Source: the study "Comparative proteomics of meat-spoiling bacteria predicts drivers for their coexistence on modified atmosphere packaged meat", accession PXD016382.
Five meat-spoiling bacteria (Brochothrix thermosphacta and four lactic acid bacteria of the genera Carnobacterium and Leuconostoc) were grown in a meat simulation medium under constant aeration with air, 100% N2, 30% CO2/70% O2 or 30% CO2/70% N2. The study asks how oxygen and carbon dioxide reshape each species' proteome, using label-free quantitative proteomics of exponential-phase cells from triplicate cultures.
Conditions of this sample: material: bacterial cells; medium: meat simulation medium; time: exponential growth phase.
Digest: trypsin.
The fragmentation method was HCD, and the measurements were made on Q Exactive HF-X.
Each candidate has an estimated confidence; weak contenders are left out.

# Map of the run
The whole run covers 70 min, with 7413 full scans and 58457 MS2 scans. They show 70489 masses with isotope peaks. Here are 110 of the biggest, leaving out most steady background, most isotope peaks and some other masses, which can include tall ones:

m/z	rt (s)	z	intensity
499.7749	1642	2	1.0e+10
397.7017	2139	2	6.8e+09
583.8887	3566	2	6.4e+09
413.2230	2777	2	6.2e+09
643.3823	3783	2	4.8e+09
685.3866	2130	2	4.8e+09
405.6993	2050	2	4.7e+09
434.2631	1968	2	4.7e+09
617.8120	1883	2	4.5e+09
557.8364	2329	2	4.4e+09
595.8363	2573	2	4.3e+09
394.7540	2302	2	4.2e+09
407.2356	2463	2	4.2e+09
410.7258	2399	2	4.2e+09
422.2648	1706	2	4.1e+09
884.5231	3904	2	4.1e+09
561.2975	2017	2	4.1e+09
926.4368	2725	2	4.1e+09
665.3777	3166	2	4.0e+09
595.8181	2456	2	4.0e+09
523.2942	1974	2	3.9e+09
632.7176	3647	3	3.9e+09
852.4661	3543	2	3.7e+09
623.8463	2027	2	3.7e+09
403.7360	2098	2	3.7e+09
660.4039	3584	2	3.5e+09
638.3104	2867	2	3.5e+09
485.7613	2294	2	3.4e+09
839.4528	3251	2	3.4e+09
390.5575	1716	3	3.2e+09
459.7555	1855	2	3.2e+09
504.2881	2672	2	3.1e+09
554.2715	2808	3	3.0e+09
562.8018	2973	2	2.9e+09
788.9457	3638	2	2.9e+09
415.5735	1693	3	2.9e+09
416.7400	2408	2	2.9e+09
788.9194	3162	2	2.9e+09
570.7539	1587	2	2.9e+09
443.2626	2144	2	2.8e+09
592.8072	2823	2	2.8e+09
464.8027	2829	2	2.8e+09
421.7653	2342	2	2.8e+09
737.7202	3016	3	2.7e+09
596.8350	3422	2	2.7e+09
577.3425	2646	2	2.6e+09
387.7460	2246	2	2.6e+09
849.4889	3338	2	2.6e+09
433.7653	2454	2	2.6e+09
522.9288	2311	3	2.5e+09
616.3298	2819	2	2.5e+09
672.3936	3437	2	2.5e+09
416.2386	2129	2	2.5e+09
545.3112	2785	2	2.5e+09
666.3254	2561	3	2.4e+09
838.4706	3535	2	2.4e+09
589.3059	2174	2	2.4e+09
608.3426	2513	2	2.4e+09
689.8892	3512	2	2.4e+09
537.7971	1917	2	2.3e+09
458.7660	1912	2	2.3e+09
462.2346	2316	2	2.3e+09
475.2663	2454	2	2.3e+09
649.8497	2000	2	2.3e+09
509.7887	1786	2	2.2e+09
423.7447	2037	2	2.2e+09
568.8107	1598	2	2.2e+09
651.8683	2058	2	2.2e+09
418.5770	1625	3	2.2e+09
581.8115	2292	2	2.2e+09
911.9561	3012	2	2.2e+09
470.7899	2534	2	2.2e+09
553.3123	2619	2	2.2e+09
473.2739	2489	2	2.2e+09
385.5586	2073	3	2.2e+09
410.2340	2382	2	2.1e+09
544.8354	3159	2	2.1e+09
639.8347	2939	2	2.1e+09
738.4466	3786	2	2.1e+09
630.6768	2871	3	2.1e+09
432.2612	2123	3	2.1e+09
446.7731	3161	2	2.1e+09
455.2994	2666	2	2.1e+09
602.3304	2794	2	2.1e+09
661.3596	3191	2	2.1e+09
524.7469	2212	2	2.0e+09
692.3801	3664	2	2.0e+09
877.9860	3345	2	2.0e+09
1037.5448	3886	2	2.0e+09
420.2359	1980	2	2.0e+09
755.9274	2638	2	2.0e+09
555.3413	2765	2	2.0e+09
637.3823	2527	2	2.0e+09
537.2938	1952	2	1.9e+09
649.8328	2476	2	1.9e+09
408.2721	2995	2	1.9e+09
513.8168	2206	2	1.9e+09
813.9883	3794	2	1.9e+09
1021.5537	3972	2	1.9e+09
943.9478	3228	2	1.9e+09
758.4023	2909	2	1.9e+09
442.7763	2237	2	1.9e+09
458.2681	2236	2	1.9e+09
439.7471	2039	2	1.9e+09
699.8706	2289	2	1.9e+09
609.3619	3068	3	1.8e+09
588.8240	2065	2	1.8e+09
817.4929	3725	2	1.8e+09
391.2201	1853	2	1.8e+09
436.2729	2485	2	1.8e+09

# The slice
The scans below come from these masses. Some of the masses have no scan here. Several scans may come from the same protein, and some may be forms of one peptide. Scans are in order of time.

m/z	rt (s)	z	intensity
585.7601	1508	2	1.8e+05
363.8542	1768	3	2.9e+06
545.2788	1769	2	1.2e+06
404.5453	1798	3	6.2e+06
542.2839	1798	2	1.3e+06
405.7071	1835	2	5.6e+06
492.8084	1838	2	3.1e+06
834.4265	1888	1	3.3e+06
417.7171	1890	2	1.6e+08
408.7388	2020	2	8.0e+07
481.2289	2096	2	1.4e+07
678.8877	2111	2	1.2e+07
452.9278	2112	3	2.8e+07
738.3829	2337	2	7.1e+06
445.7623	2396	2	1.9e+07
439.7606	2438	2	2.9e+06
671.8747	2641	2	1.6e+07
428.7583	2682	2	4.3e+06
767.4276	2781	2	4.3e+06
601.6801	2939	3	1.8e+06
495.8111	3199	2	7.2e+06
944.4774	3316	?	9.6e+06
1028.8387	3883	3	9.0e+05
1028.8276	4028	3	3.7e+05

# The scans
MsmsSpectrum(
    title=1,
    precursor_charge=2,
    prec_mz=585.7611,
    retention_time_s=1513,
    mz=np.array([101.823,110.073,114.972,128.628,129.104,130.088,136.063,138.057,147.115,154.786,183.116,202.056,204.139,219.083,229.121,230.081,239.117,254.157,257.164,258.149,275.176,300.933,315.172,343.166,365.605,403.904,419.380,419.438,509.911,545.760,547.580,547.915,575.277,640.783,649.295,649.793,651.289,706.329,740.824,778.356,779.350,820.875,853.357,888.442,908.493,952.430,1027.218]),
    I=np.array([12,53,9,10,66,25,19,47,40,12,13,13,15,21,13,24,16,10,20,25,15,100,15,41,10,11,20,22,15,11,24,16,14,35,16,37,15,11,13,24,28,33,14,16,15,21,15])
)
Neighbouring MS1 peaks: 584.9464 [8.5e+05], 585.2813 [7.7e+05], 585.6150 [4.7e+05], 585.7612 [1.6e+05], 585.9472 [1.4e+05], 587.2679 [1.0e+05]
Candidate: AM[Oxidation]VM[Oxidation]MNEQGK - 0.95
Protein: Replicative DNA helicase (dnaC, A0A1D2LGJ3)
Matched peaks:
| m/z | ion |
|---|---|
| 129.104 | y1-H2O |
| 130.088 | y1-NH3 |
| 147.115 | y1 |
| 204.139 | y2 |
| 219.083 | b2 |
| 315.172 | y3-NH3 |
| 575.277 | y5 |
| 706.329 | y6 |
| 853.357 | y7 |
| 952.430 | y8 |

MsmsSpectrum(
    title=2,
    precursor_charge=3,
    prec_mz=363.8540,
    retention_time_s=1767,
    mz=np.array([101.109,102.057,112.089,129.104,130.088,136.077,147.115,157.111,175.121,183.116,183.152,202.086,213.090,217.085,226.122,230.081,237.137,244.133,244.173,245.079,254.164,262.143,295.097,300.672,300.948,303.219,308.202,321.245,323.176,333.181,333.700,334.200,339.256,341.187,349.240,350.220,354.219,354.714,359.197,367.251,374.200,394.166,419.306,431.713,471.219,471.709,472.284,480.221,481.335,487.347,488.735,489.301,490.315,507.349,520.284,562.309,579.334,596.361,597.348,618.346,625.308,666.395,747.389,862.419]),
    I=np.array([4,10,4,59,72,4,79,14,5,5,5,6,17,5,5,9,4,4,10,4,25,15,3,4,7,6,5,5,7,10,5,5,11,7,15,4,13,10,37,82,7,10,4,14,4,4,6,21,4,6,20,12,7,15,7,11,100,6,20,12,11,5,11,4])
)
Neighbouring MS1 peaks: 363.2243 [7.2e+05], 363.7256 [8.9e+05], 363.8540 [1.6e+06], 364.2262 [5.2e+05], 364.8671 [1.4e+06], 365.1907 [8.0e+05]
Candidate: LNDEEWRK - 0.99
Protein: Replicative DNA helicase (dnaC, A0A1D2LGJ3)
Matched peaks:
| m/z | ion |
|---|---|
| 101.109 | immonium K |
| 102.057 | immonium E |
| 112.089 | immonium R-NH3 |
| 129.104 | y1-H2O |
| 130.088 | y1-NH3 |
| 147.115 | y1 |
| 300.672 | y4-H2O^2+ |
| 303.219 | y2 |
| 374.200 | y5^2+ |
| 431.713 | y6^2+ |
| 480.221 | y7-NH3^2+ |
| 488.735 | y7^2+ |
| 489.301 | y3 |
| 618.346 | y4 |
| 747.389 | y5 |
| 862.419 | y6 |

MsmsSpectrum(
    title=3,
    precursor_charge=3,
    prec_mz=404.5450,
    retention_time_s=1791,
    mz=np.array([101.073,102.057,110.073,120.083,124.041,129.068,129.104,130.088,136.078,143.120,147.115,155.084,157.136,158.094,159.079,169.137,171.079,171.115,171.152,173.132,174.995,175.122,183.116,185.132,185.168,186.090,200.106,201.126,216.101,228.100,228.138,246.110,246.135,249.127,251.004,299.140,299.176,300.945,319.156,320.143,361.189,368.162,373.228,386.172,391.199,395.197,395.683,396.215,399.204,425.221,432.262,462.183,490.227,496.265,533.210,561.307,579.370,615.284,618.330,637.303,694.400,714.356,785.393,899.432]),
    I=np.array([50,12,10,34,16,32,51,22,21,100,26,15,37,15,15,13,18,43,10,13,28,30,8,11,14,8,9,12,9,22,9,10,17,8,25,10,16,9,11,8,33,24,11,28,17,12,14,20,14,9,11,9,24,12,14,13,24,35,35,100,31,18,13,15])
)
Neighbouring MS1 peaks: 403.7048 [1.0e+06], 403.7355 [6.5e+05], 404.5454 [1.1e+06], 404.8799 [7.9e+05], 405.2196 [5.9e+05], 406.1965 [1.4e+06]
Candidate: GAALNAVTDHDK - 0.99
Protein: Protein-tyrosine-phosphatase (CNY62_08335, A0A291KH28)
Matched peaks:
| m/z | ion |
|---|---|
| 101.073 | a2 |
| 110.073 | immonium H |
| 129.068 | b2 |
| 129.104 | y1-H2O |
| 130.088 | y1-NH3 |
| 147.115 | y1 |
| 200.106 | b3 |
| 299.140 | y5-H2O^2+ |
| 399.204 | y3 |
| 615.284 | y5 |
| 714.356 | y6 |
| 785.393 | y7 |
| 899.432 | y8 |

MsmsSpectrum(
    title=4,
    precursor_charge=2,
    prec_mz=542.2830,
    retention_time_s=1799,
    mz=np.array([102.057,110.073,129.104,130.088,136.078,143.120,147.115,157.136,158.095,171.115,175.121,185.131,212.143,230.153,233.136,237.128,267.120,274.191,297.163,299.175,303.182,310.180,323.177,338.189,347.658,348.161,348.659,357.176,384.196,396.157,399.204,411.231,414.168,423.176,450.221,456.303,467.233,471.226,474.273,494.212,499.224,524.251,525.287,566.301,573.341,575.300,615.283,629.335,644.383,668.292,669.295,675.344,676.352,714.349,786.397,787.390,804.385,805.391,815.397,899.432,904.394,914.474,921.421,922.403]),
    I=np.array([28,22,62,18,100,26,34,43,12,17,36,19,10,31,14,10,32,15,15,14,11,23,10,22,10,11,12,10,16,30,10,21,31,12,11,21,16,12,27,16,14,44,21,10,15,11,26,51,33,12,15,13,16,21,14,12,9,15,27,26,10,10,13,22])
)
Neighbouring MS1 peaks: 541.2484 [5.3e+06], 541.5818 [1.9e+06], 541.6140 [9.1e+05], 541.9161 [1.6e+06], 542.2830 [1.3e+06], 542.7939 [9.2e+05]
Compared with scan 3, the neutral mass is about 128.06 Da lighter. Recurring here: that scan's y1, y3, y5, y6 and y8.
Candidate: ALNAVTDHDK - 0.99
Protein: Protein-tyrosine-phosphatase (CNY62_08335, A0A291KH28)
Matched peaks:
| m/z | ion |
|---|---|
| 110.073 | immonium H |
| 129.104 | y1-H2O |
| 130.088 | y1-NH3 |
| 147.115 | y1 |
| 157.136 | a2 |
| 185.131 | b2 |
| 299.175 | b3 |
| 384.196 | y7-H2O^2+ |
| 399.204 | y3 |
| 450.221 | y8^2+ |
| 615.283 | y5 |
| 714.349 | y6 |
| 805.391 | b8-NH3 |
| 899.432 | y8 |

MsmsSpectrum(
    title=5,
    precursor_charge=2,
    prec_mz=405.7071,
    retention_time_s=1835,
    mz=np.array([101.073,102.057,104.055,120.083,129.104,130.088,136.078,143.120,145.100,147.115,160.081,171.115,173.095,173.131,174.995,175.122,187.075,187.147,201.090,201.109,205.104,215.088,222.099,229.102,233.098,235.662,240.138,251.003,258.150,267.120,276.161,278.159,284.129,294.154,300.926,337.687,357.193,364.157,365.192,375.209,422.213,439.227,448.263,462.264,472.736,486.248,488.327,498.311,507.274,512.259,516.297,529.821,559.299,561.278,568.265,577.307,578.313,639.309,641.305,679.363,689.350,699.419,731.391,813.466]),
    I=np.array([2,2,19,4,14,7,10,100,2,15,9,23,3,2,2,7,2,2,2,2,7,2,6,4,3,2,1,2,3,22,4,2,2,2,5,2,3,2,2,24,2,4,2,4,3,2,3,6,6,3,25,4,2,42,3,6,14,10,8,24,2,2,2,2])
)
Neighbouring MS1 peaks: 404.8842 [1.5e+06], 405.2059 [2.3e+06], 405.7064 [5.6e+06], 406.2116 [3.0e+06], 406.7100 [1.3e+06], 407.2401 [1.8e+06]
Candidate: MTAGFQR - 0.98
Protein: Replicative DNA helicase (dnaC, A0A1D2LGJ3)
Matched peaks:
| m/z | ion |
|---|---|
| 101.073 | immonium Q |
| 104.055 | immonium M |
| 120.083 | immonium F |
| 175.122 | y1 |
| 205.104 | a2 |
| 215.088 | b2-H2O |
| 233.098 | b2 |
| 507.274 | y4 |
| 578.313 | y5 |
| 679.363 | y6 |

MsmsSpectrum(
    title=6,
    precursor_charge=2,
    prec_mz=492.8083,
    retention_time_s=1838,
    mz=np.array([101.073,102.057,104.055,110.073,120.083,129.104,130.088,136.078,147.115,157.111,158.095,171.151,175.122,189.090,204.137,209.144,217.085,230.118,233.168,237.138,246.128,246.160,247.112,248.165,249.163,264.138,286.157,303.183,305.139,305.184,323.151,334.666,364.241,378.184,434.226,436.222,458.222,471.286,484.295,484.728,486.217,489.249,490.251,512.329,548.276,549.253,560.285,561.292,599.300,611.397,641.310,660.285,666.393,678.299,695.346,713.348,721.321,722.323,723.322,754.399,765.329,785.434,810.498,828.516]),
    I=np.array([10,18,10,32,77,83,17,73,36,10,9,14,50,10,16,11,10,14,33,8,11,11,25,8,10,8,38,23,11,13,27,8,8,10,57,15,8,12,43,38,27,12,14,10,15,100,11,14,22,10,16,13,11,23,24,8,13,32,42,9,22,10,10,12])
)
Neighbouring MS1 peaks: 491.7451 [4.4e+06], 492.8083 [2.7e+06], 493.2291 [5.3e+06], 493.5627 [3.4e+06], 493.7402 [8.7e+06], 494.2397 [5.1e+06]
Candidate: RILEVAQR - 0.90
Protein: Replicative DNA helicase (dnaC, A0A1D2LGJ3)
Matched peaks:
| m/z | ion |
|---|---|
| 101.073 | immonium Q |
| 102.057 | immonium E |
| 157.111 | y1-H2O |
| 158.095 | y1-NH3 |
| 175.122 | y1 |
| 286.157 | y2-NH3 |
| 303.183 | y2 |
| 484.295 | precursor-NH3^2+ |
| 512.329 | b4 |
| 611.397 | b5 |
| 810.498 | b7 |
| 828.516 | y7 |
Probable co-eluting peptide: ANHYLNSEDMQR, charge 3, m/z 493.23; its peaks: b3 323.151, y3 434.226, b4 486.217, y4 549.253, b5 599.300, y5 678.299, b6 713.348, y6 765.329

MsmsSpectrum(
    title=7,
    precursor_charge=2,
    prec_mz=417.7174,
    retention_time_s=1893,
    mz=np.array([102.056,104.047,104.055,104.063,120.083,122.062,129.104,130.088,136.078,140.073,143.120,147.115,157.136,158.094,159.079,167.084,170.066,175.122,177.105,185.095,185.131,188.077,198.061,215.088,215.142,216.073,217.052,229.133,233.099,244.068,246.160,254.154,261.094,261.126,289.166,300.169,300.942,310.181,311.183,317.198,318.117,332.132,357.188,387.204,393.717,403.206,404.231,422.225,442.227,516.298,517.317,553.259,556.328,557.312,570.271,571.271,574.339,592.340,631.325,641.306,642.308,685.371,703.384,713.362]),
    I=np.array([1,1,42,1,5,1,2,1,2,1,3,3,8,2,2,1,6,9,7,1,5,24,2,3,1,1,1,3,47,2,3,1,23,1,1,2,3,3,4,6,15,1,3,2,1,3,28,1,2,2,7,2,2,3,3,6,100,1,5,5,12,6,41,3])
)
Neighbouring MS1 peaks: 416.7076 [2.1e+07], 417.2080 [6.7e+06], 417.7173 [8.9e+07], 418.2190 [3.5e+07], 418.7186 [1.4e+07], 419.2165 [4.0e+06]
Candidate: MEGLSAAR - 0.99
Protein: Ribosomal silencing factor RsfS (rsfS, A0A2X0QDF1)
Matched peaks:
| m/z | ion |
|---|---|
| 102.056 | immonium E |
| 104.055 | immonium M |
| 158.094 | y1-NH3 |
| 159.079 | internal-SA |
| 175.122 | y1 |
| 229.133 | y2-NH3 |
| 233.099 | a2 |
| 246.160 | y2 |
| 261.094 | b2 |
| 300.169 | y3-NH3 |
| 317.198 | y3 |
| 318.117 | b3 |
| 387.204 | y4-NH3 |
| 404.231 | y4 |
| 517.317 | y5 |
| 556.328 | y6-H2O |
| 557.312 | y6-NH3 |
| 574.339 | y6 |
| 685.371 | y7-H2O |
| 703.384 | y7 |

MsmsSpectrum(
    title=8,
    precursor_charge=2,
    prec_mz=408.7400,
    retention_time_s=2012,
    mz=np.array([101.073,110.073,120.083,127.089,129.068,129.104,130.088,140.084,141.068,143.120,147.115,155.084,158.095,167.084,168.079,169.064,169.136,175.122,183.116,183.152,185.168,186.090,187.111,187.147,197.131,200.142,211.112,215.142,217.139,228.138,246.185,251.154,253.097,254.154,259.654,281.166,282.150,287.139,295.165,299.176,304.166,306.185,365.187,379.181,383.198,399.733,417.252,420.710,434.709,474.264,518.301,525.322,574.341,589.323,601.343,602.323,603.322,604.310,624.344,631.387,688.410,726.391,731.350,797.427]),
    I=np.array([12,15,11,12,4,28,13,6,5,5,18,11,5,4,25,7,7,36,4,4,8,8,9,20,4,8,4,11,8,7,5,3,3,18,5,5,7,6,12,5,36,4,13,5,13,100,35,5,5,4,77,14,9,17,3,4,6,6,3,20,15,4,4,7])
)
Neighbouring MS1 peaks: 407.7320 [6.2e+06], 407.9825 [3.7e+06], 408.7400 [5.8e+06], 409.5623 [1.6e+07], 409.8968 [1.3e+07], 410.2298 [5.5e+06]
Candidate: QGITIER - 0.99
Protein: Ribosomal silencing factor RsfS (rsfS, A0A2X0QDF1)
Matched peaks:
| m/z | ion |
|---|---|
| 101.073 | a1 |
| 158.095 | a2 |
| 168.079 | b2-H2O |
| 169.064 | b2-NH3 |
| 175.122 | y1 |
| 186.090 | b2 |
| 187.147 | internal-IT-CO |
| 197.131 | internal-IT-H2O |
| 215.142 | internal-IT |
| 259.654 | y4^2+ |
| 281.166 | b3-H2O |
| 282.150 | b3-NH3 |
| 287.139 | y2-NH3 |
| 299.176 | b3 |
| 304.166 | y2 |
| 383.198 | b4-NH3 |
| 399.733 | precursor-H2O^2+ |
| 417.252 | y3 |
| 518.301 | y4 |
| 624.344 | b6-H2O |
| 631.387 | y5 |
| 688.410 | y6 |

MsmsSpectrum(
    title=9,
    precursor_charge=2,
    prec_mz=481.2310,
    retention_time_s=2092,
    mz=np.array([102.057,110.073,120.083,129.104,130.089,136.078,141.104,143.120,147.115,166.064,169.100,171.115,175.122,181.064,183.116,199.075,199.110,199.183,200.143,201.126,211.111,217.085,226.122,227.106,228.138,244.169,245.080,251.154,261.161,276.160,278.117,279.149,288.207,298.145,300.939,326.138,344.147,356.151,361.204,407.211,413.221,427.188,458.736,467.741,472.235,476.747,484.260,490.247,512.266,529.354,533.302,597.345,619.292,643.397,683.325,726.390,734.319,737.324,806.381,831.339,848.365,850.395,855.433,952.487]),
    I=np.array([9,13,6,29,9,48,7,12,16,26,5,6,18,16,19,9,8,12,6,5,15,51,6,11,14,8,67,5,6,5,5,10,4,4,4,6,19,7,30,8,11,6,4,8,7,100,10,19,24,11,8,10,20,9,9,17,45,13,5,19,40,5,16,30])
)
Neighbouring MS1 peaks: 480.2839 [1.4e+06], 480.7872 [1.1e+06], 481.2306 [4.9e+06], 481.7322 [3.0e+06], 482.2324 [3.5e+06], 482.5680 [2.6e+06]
Relative to scan 2, this peptide measures about 128.09 Da lighter. Shifted by that mass: scan 2's y2 to 175.122 (y1 here), y3 to 361.204 (y2 here), y4 to 490.247 (y3 here), y5 to 619.292 (y4 here), y6 to 734.319 (y5 here).
Candidate: LNDEEWR - 0.99
Protein: Replicative DNA helicase (dnaC, A0A1D2LGJ3)
Matched peaks:
| m/z | ion |
|---|---|
| 102.057 | immonium E |
| 175.122 | y1 |
| 200.143 | a2 |
| 211.111 | b2-NH3 |
| 228.138 | b2 |
| 326.138 | b3-NH3 |
| 361.204 | y2 |
| 472.235 | y3-H2O |
| 490.247 | y3 |
| 619.292 | y4 |
| 734.319 | y5 |
| 831.339 | y6-NH3 |
| 848.365 | y6 |

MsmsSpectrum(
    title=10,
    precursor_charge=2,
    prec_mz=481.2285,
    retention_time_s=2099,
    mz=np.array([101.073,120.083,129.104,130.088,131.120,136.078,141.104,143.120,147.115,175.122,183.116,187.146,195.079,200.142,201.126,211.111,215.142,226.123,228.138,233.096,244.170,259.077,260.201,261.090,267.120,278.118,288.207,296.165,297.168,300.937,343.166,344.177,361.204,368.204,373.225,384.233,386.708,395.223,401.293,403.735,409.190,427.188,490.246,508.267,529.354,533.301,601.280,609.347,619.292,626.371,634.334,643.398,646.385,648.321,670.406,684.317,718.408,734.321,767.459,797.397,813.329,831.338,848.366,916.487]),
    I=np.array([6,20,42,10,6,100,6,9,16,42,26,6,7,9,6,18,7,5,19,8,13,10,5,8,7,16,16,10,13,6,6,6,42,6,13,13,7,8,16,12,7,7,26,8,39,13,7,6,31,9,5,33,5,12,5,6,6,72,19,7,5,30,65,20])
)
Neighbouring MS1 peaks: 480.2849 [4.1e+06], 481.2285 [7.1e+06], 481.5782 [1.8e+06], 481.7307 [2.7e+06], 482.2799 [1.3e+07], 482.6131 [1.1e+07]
The same precursor as scan 9 and at about the same time. The peaks in common include that scan's b2, y1, y2, y3, y4, y5 and y6.
Candidate: LNDEEWR - 0.99
Protein: Replicative DNA helicase (dnaC, A0A1D2LGJ3)
Matched peaks:
| m/z | ion |
|---|---|
| 175.122 | y1 |
| 200.142 | a2 |
| 211.111 | b2-NH3 |
| 228.138 | b2 |
| 343.166 | b3 |
| 344.177 | y2-NH3 |
| 361.204 | y2 |
| 490.246 | y3 |
| 601.280 | y4-H2O |
| 619.292 | y4 |
| 734.321 | y5 |
| 831.338 | y6-NH3 |
| 848.366 | y6 |

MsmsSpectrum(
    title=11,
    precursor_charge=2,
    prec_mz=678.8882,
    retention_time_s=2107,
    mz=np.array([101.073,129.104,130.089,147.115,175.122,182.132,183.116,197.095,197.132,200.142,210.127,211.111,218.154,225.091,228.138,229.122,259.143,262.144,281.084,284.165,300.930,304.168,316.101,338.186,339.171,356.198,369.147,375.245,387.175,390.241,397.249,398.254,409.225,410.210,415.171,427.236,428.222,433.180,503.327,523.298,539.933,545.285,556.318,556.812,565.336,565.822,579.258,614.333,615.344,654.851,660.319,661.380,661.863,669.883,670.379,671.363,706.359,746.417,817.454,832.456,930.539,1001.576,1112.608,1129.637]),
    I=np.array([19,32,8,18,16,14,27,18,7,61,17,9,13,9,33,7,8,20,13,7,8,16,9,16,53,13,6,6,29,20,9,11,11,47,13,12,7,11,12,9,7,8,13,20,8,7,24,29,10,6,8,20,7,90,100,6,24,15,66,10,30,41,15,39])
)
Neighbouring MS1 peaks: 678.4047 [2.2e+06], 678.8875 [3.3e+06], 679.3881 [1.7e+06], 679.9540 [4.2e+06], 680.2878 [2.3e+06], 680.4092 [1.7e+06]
Candidate: QVQAIANEIKDK - 0.99
Protein: Ribosomal silencing factor RsfS (rsfS, A0A2X0QDF1)
Matched peaks:
| m/z | ion |
|---|---|
| 101.073 | a1 |
| 129.104 | y1-H2O |
| 130.089 | y1-NH3 |
| 147.115 | y1 |
| 200.142 | a2 |
| 210.127 | b2-H2O |
| 211.111 | b2-NH3 |
| 228.138 | b2 |
| 262.144 | y2 |
| 338.186 | b3-H2O |
| 339.171 | b3-NH3 |
| 356.198 | b3 |
| 390.241 | y3 |
| 410.210 | b4-NH3 |
| 427.236 | b4 |
| 428.222 | internal-IANE |
| 503.327 | y4 |
| 523.298 | b5-NH3 |
| 556.318 | y10-H2O^2+ |
| 556.812 | y10-NH3^2+ |
| 615.344 | y5-NH3 |
| 669.883 | precursor-H2O^2+ |
| 670.379 | precursor-NH3^2+ |
| 746.417 | y6 |
| 817.454 | y7 |
| 930.539 | y8 |
| 1001.576 | y9 |
| 1112.608 | y10-NH3 |
| 1129.637 | y10 |

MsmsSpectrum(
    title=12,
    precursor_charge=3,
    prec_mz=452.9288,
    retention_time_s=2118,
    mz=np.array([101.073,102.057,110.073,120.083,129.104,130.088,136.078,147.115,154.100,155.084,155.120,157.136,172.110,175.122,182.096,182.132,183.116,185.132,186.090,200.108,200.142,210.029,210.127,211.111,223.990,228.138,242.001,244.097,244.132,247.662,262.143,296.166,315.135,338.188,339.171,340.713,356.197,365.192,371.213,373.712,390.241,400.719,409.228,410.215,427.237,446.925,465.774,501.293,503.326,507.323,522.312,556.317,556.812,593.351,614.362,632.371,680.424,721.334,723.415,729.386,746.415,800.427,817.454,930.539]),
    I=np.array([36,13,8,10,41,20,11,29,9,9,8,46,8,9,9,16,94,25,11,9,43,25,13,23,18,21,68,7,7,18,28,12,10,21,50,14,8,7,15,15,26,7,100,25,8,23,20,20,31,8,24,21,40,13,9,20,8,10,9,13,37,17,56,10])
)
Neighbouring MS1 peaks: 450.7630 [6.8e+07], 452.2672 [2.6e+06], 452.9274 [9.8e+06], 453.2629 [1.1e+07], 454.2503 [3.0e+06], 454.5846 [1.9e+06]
Same neutral mass as scan 11, at another charge and at about the same time. Shared peaks include scan 11's b4, y1, y2, y3, y4, y6, y7 and y8.
Candidate: QVQAIANEIKDK - 0.99
Protein: Ribosomal silencing factor RsfS (rsfS, A0A2X0QDF1)
Matched peaks:
| m/z | ion |
|---|---|
| 101.073 | a1 |
| 102.057 | immonium E |
| 129.104 | y1-H2O |
| 130.088 | y1-NH3 |
| 147.115 | y1 |
| 157.136 | internal-AI-CO |
| 185.132 | internal-AI |
| 186.090 | internal-AN |
| 200.142 | a2 |
| 210.127 | b2-H2O |
| 211.111 | b2-NH3 |
| 228.138 | b2 |
| 244.097 | internal-NE |
| 244.132 | y2-H2O |
| 262.143 | y2 |
| 315.135 | internal-ANE |
| 338.188 | b3-H2O |
| 339.171 | b3-NH3 |
| 356.197 | b3 |
| 373.712 | y6^2+ |
| 390.241 | y3 |
| 400.719 | y7-NH3^2+ |
| 409.228 | y7^2+ |
| 427.237 | b4 |
| 446.925 | precursor-H2O^3+ |
| 465.774 | y8^2+ |
| 501.293 | y9^2+ |
| 503.326 | y4 |
| 522.312 | b5-H2O |
| 556.317 | y10-H2O^2+ |
| 556.812 | y10-NH3^2+ |
| 593.351 | b6-H2O |
| 614.362 | y5-H2O |
| 632.371 | y5 |
| 729.386 | y6-NH3 |
| 746.415 | y6 |
| 800.427 | y7-NH3 |
| 817.454 | y7 |
| 930.539 | y8 |

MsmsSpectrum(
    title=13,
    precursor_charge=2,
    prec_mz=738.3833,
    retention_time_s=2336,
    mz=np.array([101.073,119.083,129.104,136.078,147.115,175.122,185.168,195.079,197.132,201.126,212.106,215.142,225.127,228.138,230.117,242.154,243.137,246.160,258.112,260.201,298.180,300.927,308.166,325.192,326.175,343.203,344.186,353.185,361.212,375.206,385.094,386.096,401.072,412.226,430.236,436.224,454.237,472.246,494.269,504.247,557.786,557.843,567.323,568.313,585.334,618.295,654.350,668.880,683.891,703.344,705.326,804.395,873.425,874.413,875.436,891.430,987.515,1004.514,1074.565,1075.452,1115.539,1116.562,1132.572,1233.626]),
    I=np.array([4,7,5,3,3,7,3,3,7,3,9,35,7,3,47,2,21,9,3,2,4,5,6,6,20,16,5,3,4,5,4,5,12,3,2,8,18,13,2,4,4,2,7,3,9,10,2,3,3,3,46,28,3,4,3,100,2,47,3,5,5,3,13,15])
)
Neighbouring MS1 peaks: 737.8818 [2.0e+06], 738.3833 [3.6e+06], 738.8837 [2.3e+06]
Candidate: EITQLSVSNEEAR - 0.99
Protein: Probable cell division protein WhiA (whiA, A0A1D2LG25)
Matched peaks:
| m/z | ion |
|---|---|
| 101.073 | immonium Q |
| 175.122 | y1 |
| 201.126 | internal-LS |
| 212.106 | internal-TQ-H2O |
| 215.142 | a2 |
| 225.127 | b2-H2O |
| 230.117 | internal-TQ |
| 242.154 | internal-QL |
| 243.137 | b2 |
| 246.160 | y2 |
| 325.192 | internal-ITQ-H2O |
| 326.175 | b3-H2O |
| 343.203 | internal-ITQ |
| 344.186 | b3 |
| 375.206 | y3 |
| 430.236 | internal-TQLS |
| 454.237 | b4-H2O |
| 472.246 | b4 |
| 504.247 | y4 |
| 557.786 | y10-H2O^2+ |
| 567.323 | b5-H2O |
| 585.334 | b5 |
| 618.295 | y5 |
| 654.350 | b6-H2O |
| 705.326 | y6 |
| 804.395 | y7 |
| 873.425 | y8-H2O |
| 891.430 | y8 |
| 1004.514 | y9 |
| 1115.539 | y10-NH3 |
| 1132.572 | y10 |
| 1233.626 | y11 |

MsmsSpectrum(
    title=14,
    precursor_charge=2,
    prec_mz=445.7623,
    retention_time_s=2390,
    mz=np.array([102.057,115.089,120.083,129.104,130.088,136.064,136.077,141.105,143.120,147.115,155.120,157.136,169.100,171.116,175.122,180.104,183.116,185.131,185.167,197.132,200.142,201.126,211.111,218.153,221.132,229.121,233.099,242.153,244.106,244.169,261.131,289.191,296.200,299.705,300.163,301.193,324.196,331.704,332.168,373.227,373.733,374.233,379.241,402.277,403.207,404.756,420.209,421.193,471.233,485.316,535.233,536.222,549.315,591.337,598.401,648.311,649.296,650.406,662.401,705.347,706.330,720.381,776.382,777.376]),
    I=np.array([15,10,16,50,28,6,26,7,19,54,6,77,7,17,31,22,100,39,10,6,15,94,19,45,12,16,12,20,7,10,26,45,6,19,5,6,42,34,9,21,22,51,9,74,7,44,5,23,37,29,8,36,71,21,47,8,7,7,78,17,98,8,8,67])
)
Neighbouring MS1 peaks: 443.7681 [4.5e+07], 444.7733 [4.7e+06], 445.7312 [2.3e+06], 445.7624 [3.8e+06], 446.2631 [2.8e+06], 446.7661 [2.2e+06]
Candidate: EVLM[Oxidation]LAAK - 0.99
Protein: Ribosomal silencing factor RsfS (rsfS, A0A2X0QDF1)
Matched peaks:
| m/z | ion |
|---|---|
| 102.057 | a1 |
| 129.104 | y1-H2O |
| 130.088 | y1-NH3 |
| 147.115 | y1 |
| 200.142 | y2-H2O |
| 201.126 | a2 |
| 211.111 | b2-H2O |
| 218.153 | y2 |
| 229.121 | b2 |
| 289.191 | y3 |
| 299.705 | y6-CH4SO^2+ |
| 324.196 | b3-H2O |
| 331.704 | y6^2+ |
| 332.168 | internal-M[Oxidation]LA |
| 402.277 | y4 |
| 403.207 | internal-M[Oxidation]LAA |
| 471.233 | b4-H2O |
| 485.316 | y5-CH4SO |
| 549.315 | y5 |
| 598.401 | y6-CH4SO |
| 662.401 | y6 |

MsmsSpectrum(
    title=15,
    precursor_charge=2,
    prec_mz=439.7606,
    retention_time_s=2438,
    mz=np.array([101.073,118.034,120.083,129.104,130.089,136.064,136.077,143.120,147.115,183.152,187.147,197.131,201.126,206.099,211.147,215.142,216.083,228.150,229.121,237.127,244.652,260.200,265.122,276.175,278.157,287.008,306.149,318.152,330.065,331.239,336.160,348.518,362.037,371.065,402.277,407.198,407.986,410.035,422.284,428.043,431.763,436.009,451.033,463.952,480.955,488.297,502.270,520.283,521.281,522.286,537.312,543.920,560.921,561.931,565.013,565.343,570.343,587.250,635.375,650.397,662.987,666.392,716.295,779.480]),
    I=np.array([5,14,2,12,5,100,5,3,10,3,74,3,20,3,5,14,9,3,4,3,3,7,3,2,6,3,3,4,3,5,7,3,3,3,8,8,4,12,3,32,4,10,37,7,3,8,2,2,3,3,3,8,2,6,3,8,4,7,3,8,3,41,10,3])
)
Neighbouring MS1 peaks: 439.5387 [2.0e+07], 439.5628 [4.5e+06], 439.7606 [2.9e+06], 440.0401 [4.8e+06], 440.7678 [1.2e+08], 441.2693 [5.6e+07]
Candidate: DIIDFKK - 0.65
Protein: Protein-tyrosine-phosphatase (CNY62_08335, A0A291KH28), if the peptide is right
Matched peaks:
| m/z | ion |
|---|---|
| 120.083 | immonium F |
| 129.104 | y1-H2O |
| 130.089 | y1-NH3 |
| 147.115 | y1 |
| 201.126 | a2 |
| 229.121 | b2 |
| 422.284 | y3 |
| 520.283 | y4-NH3 |
| 537.312 | y4 |
| 650.397 | y5 |

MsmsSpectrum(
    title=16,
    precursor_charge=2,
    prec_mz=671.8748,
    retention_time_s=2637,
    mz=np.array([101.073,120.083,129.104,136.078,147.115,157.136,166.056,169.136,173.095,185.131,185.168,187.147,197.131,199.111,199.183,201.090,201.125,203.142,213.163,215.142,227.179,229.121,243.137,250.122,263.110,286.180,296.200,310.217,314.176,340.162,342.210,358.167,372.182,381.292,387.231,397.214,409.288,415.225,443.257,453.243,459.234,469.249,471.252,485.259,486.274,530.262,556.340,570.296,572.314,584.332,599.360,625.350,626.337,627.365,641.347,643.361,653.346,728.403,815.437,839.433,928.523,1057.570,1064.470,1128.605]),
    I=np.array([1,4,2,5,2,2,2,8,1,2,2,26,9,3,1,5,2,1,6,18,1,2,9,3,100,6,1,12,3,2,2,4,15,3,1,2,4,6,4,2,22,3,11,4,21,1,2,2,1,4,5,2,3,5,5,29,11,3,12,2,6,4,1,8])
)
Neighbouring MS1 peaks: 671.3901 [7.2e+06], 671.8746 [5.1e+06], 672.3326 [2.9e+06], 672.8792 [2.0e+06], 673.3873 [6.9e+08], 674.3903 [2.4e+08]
Candidate: TLAEISELPNQK - 0.99
Protein: Protein-tyrosine-phosphatase (CNY62_08335, A0A291KH28)
Matched peaks:
| m/z | ion |
|---|---|
| 101.073 | immonium Q |
| 129.104 | y1-H2O |
| 147.115 | y1 |
| 187.147 | a2 |
| 197.131 | b2-H2O |
| 215.142 | b2 |
| 286.180 | b3 |
| 314.176 | internal-LAE |
| 387.231 | a4 |
| 397.214 | b4-H2O |
| 415.225 | b4 |
| 443.257 | internal-ISEL |
| 469.249 | y4-NH3 |
| 486.274 | y4 |
| 599.360 | y5 |
| 728.403 | y6 |
| 815.437 | y7 |
| 928.523 | y8 |
| 1057.570 | y9 |
| 1128.605 | y10 |

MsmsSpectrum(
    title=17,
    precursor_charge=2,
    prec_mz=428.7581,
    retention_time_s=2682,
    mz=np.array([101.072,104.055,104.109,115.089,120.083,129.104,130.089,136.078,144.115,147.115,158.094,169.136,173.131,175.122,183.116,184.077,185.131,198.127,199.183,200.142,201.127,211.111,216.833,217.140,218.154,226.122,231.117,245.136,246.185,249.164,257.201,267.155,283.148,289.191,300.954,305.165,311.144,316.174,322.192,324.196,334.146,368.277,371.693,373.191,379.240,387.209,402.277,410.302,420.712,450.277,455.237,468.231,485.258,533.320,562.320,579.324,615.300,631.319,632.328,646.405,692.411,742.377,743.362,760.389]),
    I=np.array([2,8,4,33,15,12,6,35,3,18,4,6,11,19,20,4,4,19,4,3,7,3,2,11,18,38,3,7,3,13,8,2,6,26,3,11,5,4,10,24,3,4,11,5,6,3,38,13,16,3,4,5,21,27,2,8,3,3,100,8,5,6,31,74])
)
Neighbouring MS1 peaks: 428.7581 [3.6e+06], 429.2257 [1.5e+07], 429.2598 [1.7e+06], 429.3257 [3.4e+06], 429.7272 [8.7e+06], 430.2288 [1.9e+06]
Relative to scan 14, this peptide measures about 34.01 Da lighter. The peaks in common include scan 14's y1, y2, y3 and y4.
Candidate: [Glu->pyro-Glu]-EVLMLAAK - 0.75
Protein: Ribosomal silencing factor RsfS (rsfS, A0A2X0QDF1), if the peptide is right
Matched peaks:
| m/z | ion |
|---|---|
| 104.055 | immonium M |
| 129.104 | y1-H2O |
| 130.089 | y1-NH3 |
| 147.115 | y1 |
| 183.116 | a2 |
| 200.142 | y2-H2O |
| 201.127 | y2-NH3 |
| 211.111 | b2 |
| 218.154 | y2 |
| 289.191 | y3 |
| 316.174 | internal-MLA |
| 324.196 | b3 |
| 387.209 | internal-MLAA |
| 402.277 | y4 |
| 455.237 | b4 |
| 533.320 | y5 |
| 646.405 | y6 |

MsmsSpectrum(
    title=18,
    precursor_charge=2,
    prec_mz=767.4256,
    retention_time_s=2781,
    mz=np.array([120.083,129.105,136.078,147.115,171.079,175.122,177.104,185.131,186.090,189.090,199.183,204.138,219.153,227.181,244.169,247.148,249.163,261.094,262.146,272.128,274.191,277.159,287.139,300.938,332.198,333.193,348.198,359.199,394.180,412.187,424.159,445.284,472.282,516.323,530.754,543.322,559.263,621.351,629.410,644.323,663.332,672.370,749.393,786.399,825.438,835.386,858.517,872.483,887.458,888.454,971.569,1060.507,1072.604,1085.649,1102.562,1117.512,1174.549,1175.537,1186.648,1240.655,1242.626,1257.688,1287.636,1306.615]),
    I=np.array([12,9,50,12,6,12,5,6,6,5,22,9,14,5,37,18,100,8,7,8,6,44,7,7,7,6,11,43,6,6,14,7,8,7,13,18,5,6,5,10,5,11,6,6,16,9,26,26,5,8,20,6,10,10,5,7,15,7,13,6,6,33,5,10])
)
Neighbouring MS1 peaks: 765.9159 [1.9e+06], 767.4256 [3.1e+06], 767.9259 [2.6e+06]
Candidate: YIANTVTVEALPDK - 0.99
Protein: Probable cell division protein WhiA (whiA, A0A1D2LG25)
Matched peaks:
| m/z | ion |
|---|---|
| 129.105 | y1-H2O |
| 136.078 | immonium Y |
| 147.115 | y1 |
| 185.131 | internal-IA |
| 186.090 | internal-AN |
| 249.163 | a2 |
| 262.146 | y2 |
| 277.159 | b2 |
| 287.139 | internal-ANT |
| 348.198 | b3 |
| 359.199 | y3 |
| 472.282 | y4 |
| 543.322 | y5 |
| 672.370 | y6 |
| 872.483 | y8 |
| 1072.604 | y10 |
| 1186.648 | y11 |
| 1240.655 | y12-NH3 |
| 1257.688 | y12 |
Probable co-eluting peptide: STTSANLGTALALQGK, charge 2, m/z 766.93; its peaks: b2 189.090, y2 204.138, y3 332.198, y4 445.284, y5 516.323, y6 629.410, y9 858.517, y11 1085.649

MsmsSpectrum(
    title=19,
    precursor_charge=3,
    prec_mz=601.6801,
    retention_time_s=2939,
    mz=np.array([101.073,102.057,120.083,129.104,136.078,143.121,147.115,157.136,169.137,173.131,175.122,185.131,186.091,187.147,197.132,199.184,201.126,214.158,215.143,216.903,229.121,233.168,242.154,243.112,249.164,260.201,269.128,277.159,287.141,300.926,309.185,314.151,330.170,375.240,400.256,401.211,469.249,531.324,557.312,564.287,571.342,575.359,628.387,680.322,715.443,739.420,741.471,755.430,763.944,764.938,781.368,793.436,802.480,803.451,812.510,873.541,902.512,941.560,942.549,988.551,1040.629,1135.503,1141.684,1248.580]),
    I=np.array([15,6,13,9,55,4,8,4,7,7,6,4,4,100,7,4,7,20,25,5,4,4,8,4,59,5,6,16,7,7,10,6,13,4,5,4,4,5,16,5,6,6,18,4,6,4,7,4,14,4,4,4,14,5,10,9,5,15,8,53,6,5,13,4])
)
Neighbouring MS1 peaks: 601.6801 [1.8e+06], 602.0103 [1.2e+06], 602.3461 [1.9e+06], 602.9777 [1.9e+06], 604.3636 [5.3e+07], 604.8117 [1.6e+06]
Relative to scan 18, this peptide measures about 269.18 Da heavier. The peaks in common include scan 18's b2. Shifted by that mass: that scan's y3 to 628.387 (y5 here), y4 to 741.471 (y6 here), y5 to 812.510 (y7 here), y6 to 941.560 (y8 here), y8 to 1141.684 (y10 here).
Candidate: YIANTVTVEALPDKLR - 0.99
Protein: Probable cell division protein WhiA (whiA, A0A1D2LG25)
Matched peaks:
| m/z | ion |
|---|---|
| 102.057 | immonium E |
| 136.078 | immonium Y |
| 175.122 | y1 |
| 249.164 | a2 |
| 269.128 | internal-ANT-H2O |
| 277.159 | b2 |
| 287.141 | internal-ANT |
| 571.342 | y10^2+ |
| 628.387 | y5 |
| 741.471 | y6 |
| 755.430 | y14-NH3^2+ |
| 763.944 | y14^2+ |
| 812.510 | y7 |
| 941.560 | y8 |
| 1040.629 | y9 |
| 1141.684 | y10 |
Probable co-eluting peptide: TIDASLAAEALK, charge 2, m/z 601.85; its peaks: y1 147.115, b2 215.143, y2 260.201, b3 330.170, b4 401.211, y5 531.324, y7 715.443, y8 802.480, y10 988.551

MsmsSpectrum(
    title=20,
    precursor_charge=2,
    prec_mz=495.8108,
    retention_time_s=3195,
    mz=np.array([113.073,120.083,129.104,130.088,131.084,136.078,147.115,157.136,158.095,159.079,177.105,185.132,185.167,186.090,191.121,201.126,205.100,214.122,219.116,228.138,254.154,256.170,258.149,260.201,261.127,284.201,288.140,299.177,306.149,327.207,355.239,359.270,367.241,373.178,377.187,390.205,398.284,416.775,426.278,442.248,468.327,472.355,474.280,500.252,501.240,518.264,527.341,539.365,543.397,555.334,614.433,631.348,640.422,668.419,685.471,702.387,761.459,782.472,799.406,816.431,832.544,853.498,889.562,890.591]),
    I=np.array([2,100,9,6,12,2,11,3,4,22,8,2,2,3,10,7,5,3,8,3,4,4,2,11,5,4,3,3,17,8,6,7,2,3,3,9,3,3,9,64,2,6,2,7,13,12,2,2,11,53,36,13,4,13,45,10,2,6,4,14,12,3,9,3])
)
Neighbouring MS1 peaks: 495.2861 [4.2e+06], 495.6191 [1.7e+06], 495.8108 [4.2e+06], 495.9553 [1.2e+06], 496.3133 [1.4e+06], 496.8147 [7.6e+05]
Candidate: TGFAAALVLK - 0.99
Protein: Protein-tyrosine-phosphatase (CNY62_08335, A0A291KH28)
Matched peaks:
| m/z | ion |
|---|---|
| 120.083 | immonium F |
| 129.104 | y1-H2O |
| 130.088 | y1-NH3 |
| 131.084 | a2 |
| 147.115 | y1 |
| 157.136 | internal-AL-CO |
| 159.079 | b2 |
| 177.105 | internal-GF-CO |
| 185.132 | internal-AL |
| 191.121 | internal-FA-CO |
| 205.100 | internal-GF |
| 214.122 | internal-AAA |
| 219.116 | internal-FA |
| 256.170 | internal-AAL |
| 260.201 | y2 |
| 284.201 | internal-ALV |
| 288.140 | b3-H2O |
| 306.149 | b3 |
| 327.207 | internal-AAAL |
| 355.239 | internal-AALV |
| 359.270 | y3 |
| 377.187 | b4 |
| 416.775 | y8^2+ |
| 472.355 | y4 |
| 543.397 | y5 |
| 614.433 | y6 |
| 685.471 | y7 |
| 832.544 | y8 |
| 889.562 | y9 |
Probable co-eluting peptide: RGLDILNALQNEK, charge 3, m/z 495.29; its peaks: y3 390.205, b4 442.248, y4 518.264, b5 555.334, y5 631.348, b6 668.419, y6 702.387, y7 816.431, b8 853.498

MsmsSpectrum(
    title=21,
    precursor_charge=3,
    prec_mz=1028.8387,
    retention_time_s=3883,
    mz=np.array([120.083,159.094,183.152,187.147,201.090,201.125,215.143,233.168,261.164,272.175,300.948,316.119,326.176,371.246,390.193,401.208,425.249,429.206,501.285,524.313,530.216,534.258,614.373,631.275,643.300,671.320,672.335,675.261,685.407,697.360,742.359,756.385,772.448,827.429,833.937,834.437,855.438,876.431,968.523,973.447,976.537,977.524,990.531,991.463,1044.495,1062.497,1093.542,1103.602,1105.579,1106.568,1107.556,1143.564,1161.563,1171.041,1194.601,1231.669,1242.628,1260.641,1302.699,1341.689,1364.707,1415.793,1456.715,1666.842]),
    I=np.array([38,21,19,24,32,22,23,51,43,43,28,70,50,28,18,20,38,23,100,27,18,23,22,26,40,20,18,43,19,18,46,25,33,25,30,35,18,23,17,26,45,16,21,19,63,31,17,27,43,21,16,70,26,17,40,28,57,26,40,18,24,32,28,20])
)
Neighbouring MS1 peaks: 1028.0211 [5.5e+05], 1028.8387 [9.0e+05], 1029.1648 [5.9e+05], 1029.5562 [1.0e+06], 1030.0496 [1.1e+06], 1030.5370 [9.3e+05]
Candidate: AEDIMALDMTELSSM[Oxidation]ADYILIAHGNSEK - 0.85
Protein: Ribosomal silencing factor RsfS (rsfS, A0A2X0QDF1)
Matched peaks:
| m/z | ion |
|---|---|
| 201.090 | b2 |
| 316.119 | b3 |
| 401.208 | a4 |
| 429.206 | b4 |
| 534.258 | y5 |
| 631.275 | b6 |
| 671.320 | y6 |
| 742.359 | y7 |
| 855.438 | y8 |
| 876.431 | y16^2+ |
| 968.523 | y9 |
| 1171.041 | y21^2+ |
| 1341.689 | y12-H2O |

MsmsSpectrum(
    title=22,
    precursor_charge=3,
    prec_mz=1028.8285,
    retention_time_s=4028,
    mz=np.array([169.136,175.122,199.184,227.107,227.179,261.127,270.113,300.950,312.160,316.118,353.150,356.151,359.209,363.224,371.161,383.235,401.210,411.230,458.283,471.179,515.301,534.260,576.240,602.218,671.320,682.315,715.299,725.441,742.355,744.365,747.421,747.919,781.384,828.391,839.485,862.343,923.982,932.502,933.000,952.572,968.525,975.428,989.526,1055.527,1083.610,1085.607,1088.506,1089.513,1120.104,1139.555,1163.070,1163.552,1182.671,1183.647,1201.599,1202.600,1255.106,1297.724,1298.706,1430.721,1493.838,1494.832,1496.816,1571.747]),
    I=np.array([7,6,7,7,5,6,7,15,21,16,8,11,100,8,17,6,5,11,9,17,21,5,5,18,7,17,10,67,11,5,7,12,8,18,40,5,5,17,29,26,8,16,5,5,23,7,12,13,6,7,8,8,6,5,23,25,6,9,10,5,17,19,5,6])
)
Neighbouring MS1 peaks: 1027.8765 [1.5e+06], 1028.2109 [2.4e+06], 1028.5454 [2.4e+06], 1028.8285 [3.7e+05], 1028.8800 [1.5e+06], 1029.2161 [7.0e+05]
Same precursor as scan 21, but 2 min later. A modification may sit on another residue here, which would move the fragments between the two sites. The peaks in common include that scan's b3, y5, y6, y7 and y9.
Candidate: AEDIM[Oxidation]ALDMTELSSMADYILIAHGNSEK - 0.85
Protein: Ribosomal silencing factor RsfS (rsfS, A0A2X0QDF1)
Matched peaks:
| m/z | ion |
|---|---|
| 316.118 | b3 |
| 534.260 | y5 |
| 576.240 | b5 |
| 671.320 | y6 |
| 742.355 | y7 |
| 781.384 | y14^2+ |
| 968.525 | y9 |
| 1163.070 | y21^2+ |
| 1255.106 | y23^2+ |
| 1430.721 | y13 |

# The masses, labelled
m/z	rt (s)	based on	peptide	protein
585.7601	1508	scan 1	AM[Oxidation]VM[Oxidation]MNEQGK	dnaC
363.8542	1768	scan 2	LNDEEWRK	dnaC
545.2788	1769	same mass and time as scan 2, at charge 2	LNDEEWRK	dnaC
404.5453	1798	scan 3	GAALNAVTDHDK	Protein-tyrosine-phosphatase (A0A291KH28)
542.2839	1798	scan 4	ALNAVTDHDK	Protein-tyrosine-phosphatase (A0A291KH28)
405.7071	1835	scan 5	MTAGFQR	dnaC
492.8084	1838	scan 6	RILEVAQR	dnaC
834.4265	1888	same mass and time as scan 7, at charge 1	MEGLSAAR	rsfS
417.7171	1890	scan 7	MEGLSAAR	rsfS
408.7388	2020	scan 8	QGITIER	rsfS
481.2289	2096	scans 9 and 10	LNDEEWR	dnaC
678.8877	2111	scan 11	QVQAIANEIKDK	rsfS
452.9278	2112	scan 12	QVQAIANEIKDK	rsfS
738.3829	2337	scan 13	EITQLSVSNEEAR	whiA
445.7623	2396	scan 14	EVLM[Oxidation]LAAK	rsfS
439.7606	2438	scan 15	DIIDFKK (uncertain)	Protein-tyrosine-phosphatase (A0A291KH28), if the peptide is right
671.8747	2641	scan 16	TLAEISELPNQK	Protein-tyrosine-phosphatase (A0A291KH28)
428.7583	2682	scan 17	[Glu->pyro-Glu]-EVLMLAAK (uncertain)	rsfS, if the peptide is right
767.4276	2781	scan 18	YIANTVTVEALPDK	whiA
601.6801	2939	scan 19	YIANTVTVEALPDKLR	whiA
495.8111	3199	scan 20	TGFAAALVLK	Protein-tyrosine-phosphatase (A0A291KH28)
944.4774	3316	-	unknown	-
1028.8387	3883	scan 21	AEDIMALDMTELSSM[Oxidation]ADYILIAHGNSEK	rsfS
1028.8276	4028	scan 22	AEDIM[Oxidation]ALDMTELSSMADYILIAHGNSEK	rsfS

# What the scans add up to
- Scans 1, 2, 5, 6, 9 and 10: 5 peptides of Replicative DNA helicase (dnaC, A0A1D2LGJ3). These scans cover residues 52-61, 144-151, 194-200 and 266-273 of its 454 residues.
- Scans 3, 4, 16 and 20: 4 peptides of Protein-tyrosine-phosphatase (CNY62_08335, A0A291KH28). These scans cover residues 44-55, 72-83 and 164-173 of its 267 residues. Scan 15 may belong here too.
- Scans 7, 8, 11, 12, 14, 21 and 22: 5 peptides of Ribosomal silencing factor RsfS (rsfS, A0A2X0QDF1). These scans cover residues 6-13, 20-59 and 63-77 of its 118 residues. Scan 17 may belong here too.
- Scans 13, 18 and 19: 3 peptides of Probable cell division protein WhiA (whiA, A0A1D2LG25). These scans cover residues 10-22 and 247-262 of its 319 residues.